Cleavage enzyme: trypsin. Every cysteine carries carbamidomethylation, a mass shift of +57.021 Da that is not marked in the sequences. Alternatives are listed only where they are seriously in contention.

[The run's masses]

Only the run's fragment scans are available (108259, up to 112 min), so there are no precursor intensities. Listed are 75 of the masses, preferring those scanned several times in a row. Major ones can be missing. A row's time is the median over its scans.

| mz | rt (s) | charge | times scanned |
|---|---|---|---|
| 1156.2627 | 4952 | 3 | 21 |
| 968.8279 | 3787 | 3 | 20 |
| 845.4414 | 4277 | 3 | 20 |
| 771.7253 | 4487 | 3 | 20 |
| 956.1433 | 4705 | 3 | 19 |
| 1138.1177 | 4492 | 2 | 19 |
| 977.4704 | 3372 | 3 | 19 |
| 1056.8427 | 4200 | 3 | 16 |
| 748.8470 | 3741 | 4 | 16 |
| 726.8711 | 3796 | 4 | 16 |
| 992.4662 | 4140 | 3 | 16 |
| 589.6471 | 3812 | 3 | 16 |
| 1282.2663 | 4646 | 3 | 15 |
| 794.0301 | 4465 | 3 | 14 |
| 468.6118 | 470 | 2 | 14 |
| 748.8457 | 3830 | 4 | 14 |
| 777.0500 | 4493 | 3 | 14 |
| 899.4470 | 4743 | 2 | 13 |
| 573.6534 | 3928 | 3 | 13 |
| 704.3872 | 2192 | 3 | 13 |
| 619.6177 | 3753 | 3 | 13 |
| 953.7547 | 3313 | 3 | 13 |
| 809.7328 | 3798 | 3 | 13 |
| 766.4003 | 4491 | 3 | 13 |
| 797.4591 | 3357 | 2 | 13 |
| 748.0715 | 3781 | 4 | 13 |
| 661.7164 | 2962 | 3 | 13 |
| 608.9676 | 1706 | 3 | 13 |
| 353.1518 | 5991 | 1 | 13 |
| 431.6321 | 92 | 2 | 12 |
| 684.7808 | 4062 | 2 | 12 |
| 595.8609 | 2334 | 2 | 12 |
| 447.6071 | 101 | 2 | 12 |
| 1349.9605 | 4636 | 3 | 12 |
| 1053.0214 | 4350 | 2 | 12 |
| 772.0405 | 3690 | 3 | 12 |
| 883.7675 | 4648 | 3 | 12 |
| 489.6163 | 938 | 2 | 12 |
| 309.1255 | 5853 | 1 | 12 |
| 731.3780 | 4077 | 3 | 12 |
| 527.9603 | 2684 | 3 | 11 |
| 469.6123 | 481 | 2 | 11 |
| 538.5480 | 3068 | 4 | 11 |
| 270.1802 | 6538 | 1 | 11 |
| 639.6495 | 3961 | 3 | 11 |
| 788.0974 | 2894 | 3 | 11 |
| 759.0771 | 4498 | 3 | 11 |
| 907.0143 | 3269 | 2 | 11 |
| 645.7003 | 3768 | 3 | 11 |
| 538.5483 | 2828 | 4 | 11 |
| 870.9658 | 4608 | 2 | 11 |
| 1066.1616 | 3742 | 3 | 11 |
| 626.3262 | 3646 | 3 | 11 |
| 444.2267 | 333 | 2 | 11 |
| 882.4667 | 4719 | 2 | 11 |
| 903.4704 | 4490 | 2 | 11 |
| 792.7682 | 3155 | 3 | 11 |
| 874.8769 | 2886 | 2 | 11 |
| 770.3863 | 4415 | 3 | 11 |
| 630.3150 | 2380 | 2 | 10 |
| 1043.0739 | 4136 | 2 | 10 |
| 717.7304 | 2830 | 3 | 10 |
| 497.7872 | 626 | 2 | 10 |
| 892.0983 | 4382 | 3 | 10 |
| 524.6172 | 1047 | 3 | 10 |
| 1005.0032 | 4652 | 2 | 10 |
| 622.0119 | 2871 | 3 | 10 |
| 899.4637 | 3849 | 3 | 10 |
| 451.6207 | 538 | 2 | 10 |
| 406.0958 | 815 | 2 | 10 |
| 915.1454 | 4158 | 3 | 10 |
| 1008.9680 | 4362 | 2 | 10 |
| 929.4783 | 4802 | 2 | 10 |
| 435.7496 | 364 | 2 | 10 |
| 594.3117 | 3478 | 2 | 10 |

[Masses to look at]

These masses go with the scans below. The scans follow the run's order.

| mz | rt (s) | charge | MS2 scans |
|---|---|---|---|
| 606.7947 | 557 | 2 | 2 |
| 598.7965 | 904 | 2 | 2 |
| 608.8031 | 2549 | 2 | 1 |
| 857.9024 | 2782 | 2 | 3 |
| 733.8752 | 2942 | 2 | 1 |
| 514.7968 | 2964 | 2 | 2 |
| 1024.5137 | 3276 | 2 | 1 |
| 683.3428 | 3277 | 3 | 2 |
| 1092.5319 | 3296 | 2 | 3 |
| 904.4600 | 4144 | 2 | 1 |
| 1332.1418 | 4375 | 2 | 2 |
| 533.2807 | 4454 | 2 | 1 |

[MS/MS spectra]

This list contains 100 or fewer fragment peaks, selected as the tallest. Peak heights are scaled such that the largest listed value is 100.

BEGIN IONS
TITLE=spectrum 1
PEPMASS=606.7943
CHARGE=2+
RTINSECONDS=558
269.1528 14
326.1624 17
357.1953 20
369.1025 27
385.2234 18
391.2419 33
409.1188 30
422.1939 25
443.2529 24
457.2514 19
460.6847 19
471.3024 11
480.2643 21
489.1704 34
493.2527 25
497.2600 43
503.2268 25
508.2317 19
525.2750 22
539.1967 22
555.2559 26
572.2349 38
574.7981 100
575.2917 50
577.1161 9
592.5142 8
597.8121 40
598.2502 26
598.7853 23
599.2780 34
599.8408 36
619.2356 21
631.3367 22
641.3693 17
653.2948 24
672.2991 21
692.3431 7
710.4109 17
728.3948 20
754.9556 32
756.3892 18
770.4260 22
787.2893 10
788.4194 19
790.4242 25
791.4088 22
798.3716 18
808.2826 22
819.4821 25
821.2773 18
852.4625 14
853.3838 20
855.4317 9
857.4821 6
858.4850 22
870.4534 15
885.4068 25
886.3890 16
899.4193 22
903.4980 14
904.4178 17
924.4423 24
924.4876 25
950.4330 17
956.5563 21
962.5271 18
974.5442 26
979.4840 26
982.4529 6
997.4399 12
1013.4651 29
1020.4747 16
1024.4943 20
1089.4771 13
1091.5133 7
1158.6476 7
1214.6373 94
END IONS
Top hit: KAQDVVDM(+15.99)YK
Estimated confidence: 90%
Labelled peaks:
* 572.2349 = y4
* 885.4068 = y7
* 1013.4651 = y8
* 641.3693 = b6
* 756.3892 = b7
* 653.2948 = y5-H2O
* 525.2750 = b5-NH3
* 886.3890 = b8-NH3
* 728.3948 = a7

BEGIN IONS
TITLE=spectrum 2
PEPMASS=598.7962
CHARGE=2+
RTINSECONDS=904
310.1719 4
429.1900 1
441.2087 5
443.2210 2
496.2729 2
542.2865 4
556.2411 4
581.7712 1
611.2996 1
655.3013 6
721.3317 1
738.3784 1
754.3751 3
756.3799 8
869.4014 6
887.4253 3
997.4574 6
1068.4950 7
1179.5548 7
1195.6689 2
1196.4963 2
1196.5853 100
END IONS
Compared with scan 1, the neutral mass is about 16.00 Da lighter. Shared peaks include scan 1's b7. Moved by the same mass: that scan's y4 to 556.2411, y7 to 869.4014, y8 to 997.4574.
Top hit: KAQDVVDMYK
Estimated confidence: 99%
Labelled peaks:
* 310.1719 = y2
* 441.2087 = y3
* 556.2411 = y4
* 655.3013 = y5
* 754.3751 = y6
* 869.4014 = y7
* 997.4574 = y8
* 1068.4950 = y9
* 443.2210 = b4
* 542.2865 = b5
* 756.3799 = b7
* 887.4253 = b8
* 738.3784 = b7-H2O
* 1196.5853 = prec

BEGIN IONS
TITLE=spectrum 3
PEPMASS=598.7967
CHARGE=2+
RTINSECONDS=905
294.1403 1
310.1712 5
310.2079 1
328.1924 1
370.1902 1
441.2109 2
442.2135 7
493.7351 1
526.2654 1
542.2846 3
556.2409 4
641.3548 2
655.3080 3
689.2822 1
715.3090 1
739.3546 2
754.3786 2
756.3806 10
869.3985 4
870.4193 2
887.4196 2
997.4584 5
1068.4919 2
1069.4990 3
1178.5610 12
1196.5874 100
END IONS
The same precursor as scan 2 and at about the same time. The peaks in common include that scan's y2, y3, y4, y5, y6, y7, y8 and y9.
Top hit: KAQDVVDMYK
Estimated confidence: 99%
Labelled peaks:
* 310.1712 = y2
* 441.2109 = y3
* 556.2409 = y4
* 655.3080 = y5
* 754.3786 = y6
* 869.3985 = y7
* 997.4584 = y8
* 1068.4919 = y9
* 328.1924 = b3
* 542.2846 = b5
* 641.3548 = b6
* 756.3806 = b7
* 887.4196 = b8
* 739.3546 = b7-NH3
* 1196.5874 = prec
* 1069.4990 = y9 isotope

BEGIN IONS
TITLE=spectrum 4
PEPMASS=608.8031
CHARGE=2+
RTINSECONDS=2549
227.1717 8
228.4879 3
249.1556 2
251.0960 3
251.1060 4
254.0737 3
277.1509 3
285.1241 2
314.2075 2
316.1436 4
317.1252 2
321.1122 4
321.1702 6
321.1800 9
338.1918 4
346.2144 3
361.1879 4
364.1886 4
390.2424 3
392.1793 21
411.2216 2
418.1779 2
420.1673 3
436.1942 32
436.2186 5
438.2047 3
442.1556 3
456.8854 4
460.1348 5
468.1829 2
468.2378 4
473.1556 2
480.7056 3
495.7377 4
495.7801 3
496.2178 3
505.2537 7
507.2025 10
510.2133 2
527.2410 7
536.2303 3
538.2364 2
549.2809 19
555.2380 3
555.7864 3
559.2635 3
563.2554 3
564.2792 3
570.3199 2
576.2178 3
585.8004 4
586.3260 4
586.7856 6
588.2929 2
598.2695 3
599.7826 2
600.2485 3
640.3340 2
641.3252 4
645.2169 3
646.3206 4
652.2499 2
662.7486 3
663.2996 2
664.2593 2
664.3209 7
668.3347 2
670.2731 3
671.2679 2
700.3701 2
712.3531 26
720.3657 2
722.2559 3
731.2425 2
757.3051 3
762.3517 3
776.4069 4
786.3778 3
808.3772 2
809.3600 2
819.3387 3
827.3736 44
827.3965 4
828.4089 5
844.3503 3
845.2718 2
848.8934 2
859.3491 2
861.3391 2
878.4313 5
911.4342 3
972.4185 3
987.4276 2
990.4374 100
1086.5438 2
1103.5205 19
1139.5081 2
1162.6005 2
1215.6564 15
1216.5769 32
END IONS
Top hit: ILYDYLDSSK
Estimated confidence: 99%
Labelled peaks:
* 321.1800 = y3
* 549.2809 = y5
* 712.3531 = y6
* 827.3736 = y7
* 990.4374 = y8
* 1103.5205 = y9
* 227.1717 = b2
* 390.2424 = b3
* 668.3347 = b5
* 809.3600 = y7-H2O
* 972.4185 = y8-H2O
* 878.4313 = b7-H2O
* 640.3340 = a5
* 392.1793 = int. LYD
* 442.1556 = int. YDY
* 507.2025 = int. DYLD

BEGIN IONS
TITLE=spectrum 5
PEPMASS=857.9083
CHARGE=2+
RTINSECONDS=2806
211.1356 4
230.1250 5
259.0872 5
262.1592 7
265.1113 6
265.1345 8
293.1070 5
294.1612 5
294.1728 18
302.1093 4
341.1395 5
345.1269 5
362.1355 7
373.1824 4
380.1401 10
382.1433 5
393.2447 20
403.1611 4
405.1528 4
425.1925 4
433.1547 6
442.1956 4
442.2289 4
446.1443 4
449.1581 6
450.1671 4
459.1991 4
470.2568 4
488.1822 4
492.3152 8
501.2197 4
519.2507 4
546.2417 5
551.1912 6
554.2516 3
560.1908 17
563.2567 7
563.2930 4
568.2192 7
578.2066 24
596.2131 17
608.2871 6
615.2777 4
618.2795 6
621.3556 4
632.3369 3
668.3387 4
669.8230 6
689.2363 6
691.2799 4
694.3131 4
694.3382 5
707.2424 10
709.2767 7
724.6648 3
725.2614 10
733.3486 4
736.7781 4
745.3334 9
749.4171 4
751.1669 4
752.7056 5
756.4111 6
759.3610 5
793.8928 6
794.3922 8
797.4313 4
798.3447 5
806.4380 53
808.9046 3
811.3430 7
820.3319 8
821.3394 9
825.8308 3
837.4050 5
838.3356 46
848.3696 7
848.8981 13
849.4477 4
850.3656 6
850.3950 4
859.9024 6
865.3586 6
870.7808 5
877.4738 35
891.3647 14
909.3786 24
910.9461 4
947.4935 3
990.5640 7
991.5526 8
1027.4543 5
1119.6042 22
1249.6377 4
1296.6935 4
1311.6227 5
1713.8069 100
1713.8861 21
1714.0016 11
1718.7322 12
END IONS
Top hit: EYSSEELAGQEVVFK
Estimated confidence: 99%
Labelled peaks:
* 393.2447 = y3
* 492.3152 = y4
* 621.3556 = y5
* 749.4171 = y6
* 806.4380 = y7
* 877.4738 = y8
* 990.5640 = y9
* 1119.6042 = y10
* 668.3387 = y12++
* 293.1070 = b2
* 380.1401 = b3
* 596.2131 = b5
* 725.2614 = b6
* 838.3356 = b7
* 909.3786 = b8
* 362.1355 = b3-H2O
* 449.1581 = b4-H2O
* 578.2066 = b5-H2O
* 707.2424 = b6-H2O
* 820.3319 = b7-H2O
* 891.3647 = b8-H2O
* 568.2192 = a5
* 848.8981 = prec-H2O++
* 433.1547 = int. SSEE

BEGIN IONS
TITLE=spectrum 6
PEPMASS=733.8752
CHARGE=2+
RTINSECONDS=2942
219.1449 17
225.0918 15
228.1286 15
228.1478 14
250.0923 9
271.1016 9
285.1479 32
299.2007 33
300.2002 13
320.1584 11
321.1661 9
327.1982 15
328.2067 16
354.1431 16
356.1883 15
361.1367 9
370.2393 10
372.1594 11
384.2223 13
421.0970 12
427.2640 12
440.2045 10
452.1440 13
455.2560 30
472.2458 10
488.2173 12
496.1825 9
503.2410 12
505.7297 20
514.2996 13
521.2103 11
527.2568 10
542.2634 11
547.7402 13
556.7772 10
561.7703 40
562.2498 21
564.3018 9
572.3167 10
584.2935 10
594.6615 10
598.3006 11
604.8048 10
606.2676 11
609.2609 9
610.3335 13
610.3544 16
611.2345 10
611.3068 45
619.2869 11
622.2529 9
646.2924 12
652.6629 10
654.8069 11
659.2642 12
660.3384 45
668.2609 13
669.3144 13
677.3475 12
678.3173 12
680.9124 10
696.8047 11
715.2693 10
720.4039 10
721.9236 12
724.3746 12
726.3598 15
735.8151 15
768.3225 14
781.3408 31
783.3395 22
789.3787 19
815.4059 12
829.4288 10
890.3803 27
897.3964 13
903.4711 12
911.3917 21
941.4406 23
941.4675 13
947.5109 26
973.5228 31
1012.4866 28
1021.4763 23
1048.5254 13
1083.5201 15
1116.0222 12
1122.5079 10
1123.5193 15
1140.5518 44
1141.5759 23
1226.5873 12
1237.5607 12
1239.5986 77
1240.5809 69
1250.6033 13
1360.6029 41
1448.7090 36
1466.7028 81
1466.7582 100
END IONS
Top hit: GAVVGAADSEHIELV
Estimated confidence: 80%
Labelled peaks:
* 610.3544 = y5
* 941.4675 = y8
* 1012.4866 = y9
* 1083.5201 = y10
* 542.2634 = y10++
* 1140.5518 = y11
* 1239.5986 = y12
* 228.1286 = b3
* 327.1982 = b4
* 384.2223 = b5
* 455.2560 = b6
* 561.7703 = y11-H2O++
* 611.3068 = y12-H2O++
* 427.2640 = a6

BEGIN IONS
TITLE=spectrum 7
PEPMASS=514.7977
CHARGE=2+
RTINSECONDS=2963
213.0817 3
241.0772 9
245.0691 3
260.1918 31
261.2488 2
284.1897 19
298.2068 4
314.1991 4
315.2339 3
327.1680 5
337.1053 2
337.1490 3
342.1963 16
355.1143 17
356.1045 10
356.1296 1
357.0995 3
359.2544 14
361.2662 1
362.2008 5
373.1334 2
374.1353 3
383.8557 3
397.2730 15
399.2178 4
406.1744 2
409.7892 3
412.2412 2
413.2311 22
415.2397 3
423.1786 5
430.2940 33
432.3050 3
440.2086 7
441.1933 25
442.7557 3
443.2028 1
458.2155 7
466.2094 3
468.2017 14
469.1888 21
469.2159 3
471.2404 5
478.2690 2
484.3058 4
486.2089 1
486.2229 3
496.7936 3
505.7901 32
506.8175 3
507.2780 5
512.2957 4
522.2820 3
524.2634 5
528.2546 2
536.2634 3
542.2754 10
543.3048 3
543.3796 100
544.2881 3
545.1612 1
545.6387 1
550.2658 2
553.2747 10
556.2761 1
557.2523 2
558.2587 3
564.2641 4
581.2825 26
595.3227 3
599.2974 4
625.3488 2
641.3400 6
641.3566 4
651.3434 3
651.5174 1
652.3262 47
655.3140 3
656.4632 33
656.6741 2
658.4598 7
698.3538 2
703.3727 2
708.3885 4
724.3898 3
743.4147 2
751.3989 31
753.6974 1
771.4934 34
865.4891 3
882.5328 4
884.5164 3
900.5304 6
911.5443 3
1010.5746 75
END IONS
Top hit: EQDLILAVK
Estimated confidence: 50%
Labelled peaks:
* 430.2940 = y4
* 543.3796 = y5
* 656.4632 = y6
* 771.4934 = y7
* 373.1334 = b3
* 486.2229 = b4
* 599.2974 = b5
* 882.5328 = y8-NH3
* 241.0772 = b2-NH3
* 355.1143 = b3-H2O
* 356.1045 = b3-NH3
* 468.2017 = b4-H2O
* 469.1888 = b4-NH3
* 581.2825 = b5-H2O
* 505.7901 = prec-H2O++
* 298.2068 = int. ILA
* 342.1963 = int. DLI

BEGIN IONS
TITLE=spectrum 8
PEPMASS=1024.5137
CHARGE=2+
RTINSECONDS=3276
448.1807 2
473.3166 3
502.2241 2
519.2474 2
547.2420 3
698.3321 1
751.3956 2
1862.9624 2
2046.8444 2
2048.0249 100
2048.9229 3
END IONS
Top hit: ADFNVPLDGTTITDDGRIK
Estimated confidence: 60%
Labelled peaks:
* 473.3166 = y4
* 751.3956 = y14++
* 448.1807 = b4
* 547.2420 = b5
* 2048.0249 = prec

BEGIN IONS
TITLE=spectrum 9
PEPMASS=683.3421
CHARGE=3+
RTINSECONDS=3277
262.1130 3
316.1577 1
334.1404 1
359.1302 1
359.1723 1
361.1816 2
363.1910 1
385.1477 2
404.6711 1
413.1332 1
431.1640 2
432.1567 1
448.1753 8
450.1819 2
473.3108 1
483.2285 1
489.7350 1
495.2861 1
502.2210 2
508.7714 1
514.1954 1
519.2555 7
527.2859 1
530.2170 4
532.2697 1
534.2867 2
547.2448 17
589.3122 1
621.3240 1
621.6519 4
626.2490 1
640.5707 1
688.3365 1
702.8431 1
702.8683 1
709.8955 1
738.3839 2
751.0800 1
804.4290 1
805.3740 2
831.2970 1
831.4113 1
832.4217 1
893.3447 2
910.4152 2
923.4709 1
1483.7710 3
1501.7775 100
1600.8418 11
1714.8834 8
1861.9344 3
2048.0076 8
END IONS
Top hit: ADFNVPLDGTTITDDGRIK
Estimated confidence: 90%
Labelled peaks:
* 473.3108 = y4
* 804.4290 = y7
* 702.8683 = y13++
* 1501.7775 = y14
* 1600.8418 = y15
* 1714.8834 = y16
* 1861.9344 = y17
* 621.3240 = y17+++
* 334.1404 = b3
* 448.1753 = b4
* 547.2448 = b5
* 1483.7710 = y14-H2O
* 431.1640 = b4-NH3
* 530.2170 = b5-NH3
* 519.2555 = a5
* 2048.0076 = prec
* 361.1816 = int. FNV

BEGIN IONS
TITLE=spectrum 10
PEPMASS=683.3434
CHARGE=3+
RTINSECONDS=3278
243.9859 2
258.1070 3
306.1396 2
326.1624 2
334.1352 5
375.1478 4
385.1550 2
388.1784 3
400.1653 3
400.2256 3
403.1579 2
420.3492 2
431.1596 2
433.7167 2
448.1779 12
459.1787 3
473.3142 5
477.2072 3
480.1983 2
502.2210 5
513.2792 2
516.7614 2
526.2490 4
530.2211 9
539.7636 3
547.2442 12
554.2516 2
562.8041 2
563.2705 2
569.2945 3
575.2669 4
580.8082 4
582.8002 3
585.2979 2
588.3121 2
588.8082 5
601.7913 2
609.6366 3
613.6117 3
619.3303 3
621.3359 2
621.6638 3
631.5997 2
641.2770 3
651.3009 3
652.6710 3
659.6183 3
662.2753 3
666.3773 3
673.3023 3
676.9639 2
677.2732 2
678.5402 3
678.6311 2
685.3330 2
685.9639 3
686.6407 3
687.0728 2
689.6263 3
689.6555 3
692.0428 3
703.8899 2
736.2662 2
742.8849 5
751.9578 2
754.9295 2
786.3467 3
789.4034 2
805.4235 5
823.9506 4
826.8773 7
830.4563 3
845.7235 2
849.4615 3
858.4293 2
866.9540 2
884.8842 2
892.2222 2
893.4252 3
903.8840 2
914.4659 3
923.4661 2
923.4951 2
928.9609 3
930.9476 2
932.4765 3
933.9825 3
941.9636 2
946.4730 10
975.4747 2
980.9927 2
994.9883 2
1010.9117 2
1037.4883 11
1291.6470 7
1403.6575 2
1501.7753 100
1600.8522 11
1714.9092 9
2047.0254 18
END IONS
Same precursor as scan 9 and at about the same time. The peaks in common include scan 9's b3, b4, b5, y4, y14, y15 and y16.
Top hit: ADFNVPLDGTTITDDGRIK
Estimated confidence: 90%
Labelled peaks:
* 473.3142 = y4
* 588.8082 = y11++
* 1291.6470 = y12
* 1501.7753 = y14
* 1600.8522 = y15
* 1714.9092 = y16
* 334.1352 = b3
* 448.1779 = b4
* 547.2442 = b5
* 742.8849 = y14-NH3++
* 431.1596 = b4-NH3
* 530.2211 = b5-NH3
* 306.1396 = a3
* 375.1478 = int. DGTT

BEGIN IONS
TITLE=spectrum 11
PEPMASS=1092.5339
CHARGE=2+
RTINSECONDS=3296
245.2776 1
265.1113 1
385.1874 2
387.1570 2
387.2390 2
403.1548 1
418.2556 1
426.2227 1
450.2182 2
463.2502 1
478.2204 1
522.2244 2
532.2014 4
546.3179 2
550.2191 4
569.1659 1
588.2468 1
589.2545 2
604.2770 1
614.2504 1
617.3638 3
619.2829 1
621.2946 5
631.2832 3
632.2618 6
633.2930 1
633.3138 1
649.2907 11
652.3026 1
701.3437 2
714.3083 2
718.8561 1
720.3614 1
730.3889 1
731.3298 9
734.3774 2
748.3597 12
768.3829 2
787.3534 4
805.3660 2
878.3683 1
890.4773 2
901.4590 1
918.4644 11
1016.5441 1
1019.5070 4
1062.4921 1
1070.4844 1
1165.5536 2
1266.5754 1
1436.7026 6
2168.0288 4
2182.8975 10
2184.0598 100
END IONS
Top hit: GNNTYVVGITGNFDDAQTAVK
Estimated confidence: 90%
Labelled peaks:
* 418.2556 = y4
* 546.3179 = y5
* 617.3638 = y6
* 1165.5536 = y11
* 1266.5754 = y12
* 1436.7026 = y14
* 718.8561 = y14++
* 768.3829 = y15++
* 387.1570 = b4
* 550.2191 = b5
* 649.2907 = b6
* 748.3597 = b7
* 805.3660 = b8
* 918.4644 = b9
* 1019.5070 = b10
* 631.2832 = b6-H2O
* 632.2618 = b6-NH3
* 731.3298 = b7-NH3
* 901.4590 = b9-NH3
* 522.2244 = a5
* 621.2946 = a6
* 720.3614 = a7
* 463.2502 = int. TYVV

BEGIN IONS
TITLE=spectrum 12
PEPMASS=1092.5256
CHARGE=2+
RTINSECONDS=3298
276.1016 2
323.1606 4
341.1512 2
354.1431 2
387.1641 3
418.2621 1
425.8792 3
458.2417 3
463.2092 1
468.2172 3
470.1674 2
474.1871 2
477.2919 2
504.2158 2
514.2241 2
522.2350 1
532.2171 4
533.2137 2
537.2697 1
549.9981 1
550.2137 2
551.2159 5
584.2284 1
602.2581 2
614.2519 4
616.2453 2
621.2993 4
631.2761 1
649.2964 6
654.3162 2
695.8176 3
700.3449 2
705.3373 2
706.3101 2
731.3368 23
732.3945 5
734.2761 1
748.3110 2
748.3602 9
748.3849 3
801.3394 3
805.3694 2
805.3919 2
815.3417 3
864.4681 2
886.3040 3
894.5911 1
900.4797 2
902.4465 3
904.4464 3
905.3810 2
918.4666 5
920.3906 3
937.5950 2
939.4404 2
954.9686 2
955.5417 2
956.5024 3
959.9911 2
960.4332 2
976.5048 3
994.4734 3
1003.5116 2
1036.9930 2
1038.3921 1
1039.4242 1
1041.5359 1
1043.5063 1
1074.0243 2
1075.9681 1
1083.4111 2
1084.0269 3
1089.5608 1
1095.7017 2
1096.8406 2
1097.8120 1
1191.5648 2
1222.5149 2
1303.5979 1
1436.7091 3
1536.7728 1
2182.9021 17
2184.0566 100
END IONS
The same precursor as scan 11 and at about the same time. Shared peaks include scan 11's b4, b6, b7, b9, y4 and y14.
Top hit: GNNTYVVGITGNFDDAQTAVK
Estimated confidence: 90%
Labelled peaks:
* 418.2621 = y4
* 732.3945 = y7
* 994.4734 = y9
* 1436.7091 = y14
* 387.1641 = b4
* 649.2964 = b6
* 748.3602 = b7
* 805.3919 = b8
* 918.4666 = b9
* 532.2171 = b5-H2O
* 631.2761 = b6-H2O
* 731.3368 = b7-NH3
* 621.2993 = a6
* 1084.0269 = prec-NH3++
* 2184.0566 = prec

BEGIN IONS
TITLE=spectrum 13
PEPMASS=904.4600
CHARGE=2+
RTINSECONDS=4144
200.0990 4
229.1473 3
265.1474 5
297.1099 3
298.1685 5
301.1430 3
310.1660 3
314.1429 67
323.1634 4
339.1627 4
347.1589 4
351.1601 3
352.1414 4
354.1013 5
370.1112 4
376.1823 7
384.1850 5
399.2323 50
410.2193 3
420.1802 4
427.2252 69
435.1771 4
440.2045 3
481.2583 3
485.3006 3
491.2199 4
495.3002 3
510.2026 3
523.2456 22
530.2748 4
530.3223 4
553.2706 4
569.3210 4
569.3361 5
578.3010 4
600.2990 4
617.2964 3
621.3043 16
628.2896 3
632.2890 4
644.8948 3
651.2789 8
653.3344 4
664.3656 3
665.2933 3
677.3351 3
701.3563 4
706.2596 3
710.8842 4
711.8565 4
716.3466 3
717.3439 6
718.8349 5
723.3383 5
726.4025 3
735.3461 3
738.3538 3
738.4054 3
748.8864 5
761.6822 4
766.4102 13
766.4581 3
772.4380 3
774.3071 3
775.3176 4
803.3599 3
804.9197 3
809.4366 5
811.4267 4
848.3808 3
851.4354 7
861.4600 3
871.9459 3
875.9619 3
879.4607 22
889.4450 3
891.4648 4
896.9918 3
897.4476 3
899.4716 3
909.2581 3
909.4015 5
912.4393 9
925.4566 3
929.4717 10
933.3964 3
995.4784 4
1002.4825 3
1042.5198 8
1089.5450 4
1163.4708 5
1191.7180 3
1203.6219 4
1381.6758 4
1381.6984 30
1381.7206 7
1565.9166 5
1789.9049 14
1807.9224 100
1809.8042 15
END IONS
Top hit: AQNIPELYGSLVFNDK
Estimated confidence: 99%
Labelled peaks:
* 376.1823 = y3
* 523.2456 = y4
* 879.4607 = y8
* 1042.5198 = y9
* 578.3010 = y10++
* 1381.6984 = y12
* 804.9197 = y14++
* 200.0990 = b2
* 314.1429 = b3
* 427.2252 = b4
* 653.3344 = b6
* 766.4102 = b7
* 929.4717 = b8
* 861.4600 = y8-H2O
* 912.4393 = b8-NH3
* 399.2323 = a4
* 1807.9224 = prec

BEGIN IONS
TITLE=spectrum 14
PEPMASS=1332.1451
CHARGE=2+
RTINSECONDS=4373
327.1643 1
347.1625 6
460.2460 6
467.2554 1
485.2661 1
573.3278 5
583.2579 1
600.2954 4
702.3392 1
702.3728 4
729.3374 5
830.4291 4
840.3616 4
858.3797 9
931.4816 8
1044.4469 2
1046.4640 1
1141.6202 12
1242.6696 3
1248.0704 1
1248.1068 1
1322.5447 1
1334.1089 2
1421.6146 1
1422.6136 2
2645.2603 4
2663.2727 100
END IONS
Top hit: AVNSLDEEGEYDVTPITQEIIDGR
Estimated confidence: 90%
Labelled peaks:
* 347.1625 = y3
* 460.2460 = y4
* 573.3278 = y5
* 702.3728 = y6
* 830.4291 = y7
* 931.4816 = y8
* 1141.6202 = y10
* 1242.6696 = y11
* 485.2661 = b5
* 600.2954 = b6
* 729.3374 = b7
* 858.3797 = b8
* 1044.4469 = b10
* 1322.5447 = b12
* 1421.6146 = b13
* 467.2554 = b5-H2O
* 583.2579 = b6-NH3
* 840.3616 = b8-H2O
* 1422.6136 = b13 isotope

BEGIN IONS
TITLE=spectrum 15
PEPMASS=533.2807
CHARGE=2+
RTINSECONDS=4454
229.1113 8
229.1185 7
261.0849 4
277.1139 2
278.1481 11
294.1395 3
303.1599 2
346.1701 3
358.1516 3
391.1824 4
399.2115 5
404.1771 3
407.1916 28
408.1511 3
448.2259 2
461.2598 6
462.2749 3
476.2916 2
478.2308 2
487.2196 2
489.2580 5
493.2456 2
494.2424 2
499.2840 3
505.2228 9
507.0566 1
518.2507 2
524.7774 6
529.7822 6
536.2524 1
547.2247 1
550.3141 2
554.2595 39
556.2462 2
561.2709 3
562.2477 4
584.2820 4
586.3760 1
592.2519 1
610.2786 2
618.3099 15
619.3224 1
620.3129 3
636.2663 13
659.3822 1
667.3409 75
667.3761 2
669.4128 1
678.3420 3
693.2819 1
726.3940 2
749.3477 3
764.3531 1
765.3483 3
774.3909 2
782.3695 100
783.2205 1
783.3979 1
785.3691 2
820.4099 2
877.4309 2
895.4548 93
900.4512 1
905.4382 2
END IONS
Top hit: GIIDLFEMK
Estimated confidence: 99%
Labelled peaks:
* 278.1481 = y2
* 407.1916 = y3
* 554.2595 = y4
* 667.3409 = y5
* 782.3695 = y6
* 895.4548 = y7
* 448.2259 = y7++
* 659.3822 = b6
* 536.2524 = y4-H2O
* 764.3531 = y6-H2O
* 765.3483 = y6-NH3
* 877.4309 = y7-H2O
* 524.7774 = prec-NH3++
* 277.1139 = int. FE
* 505.2228 = int. DLFE

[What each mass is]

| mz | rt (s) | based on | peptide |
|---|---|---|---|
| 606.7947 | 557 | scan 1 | KAQDVVDM(+15.99)YK |
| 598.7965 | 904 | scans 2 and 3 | KAQDVVDMYK |
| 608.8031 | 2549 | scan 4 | ILYDYLDSSK |
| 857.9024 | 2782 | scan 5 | EYSSEELAGQEVVFK |
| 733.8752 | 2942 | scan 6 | GAVVGAADSEHIELV (uncertain) |
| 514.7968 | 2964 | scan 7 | EQDLILAVK (uncertain) |
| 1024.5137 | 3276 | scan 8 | ADFNVPLDGTTITDDGRIK (uncertain) |
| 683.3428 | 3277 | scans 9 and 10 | ADFNVPLDGTTITDDGRIK |
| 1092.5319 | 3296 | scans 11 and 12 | GNNTYVVGITGNFDDAQTAVK |
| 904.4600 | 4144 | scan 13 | AQNIPELYGSLVFNDK |
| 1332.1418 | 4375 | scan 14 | AVNSLDEEGEYDVTPITQEIIDGR |
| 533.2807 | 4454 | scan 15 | GIIDLFEMK |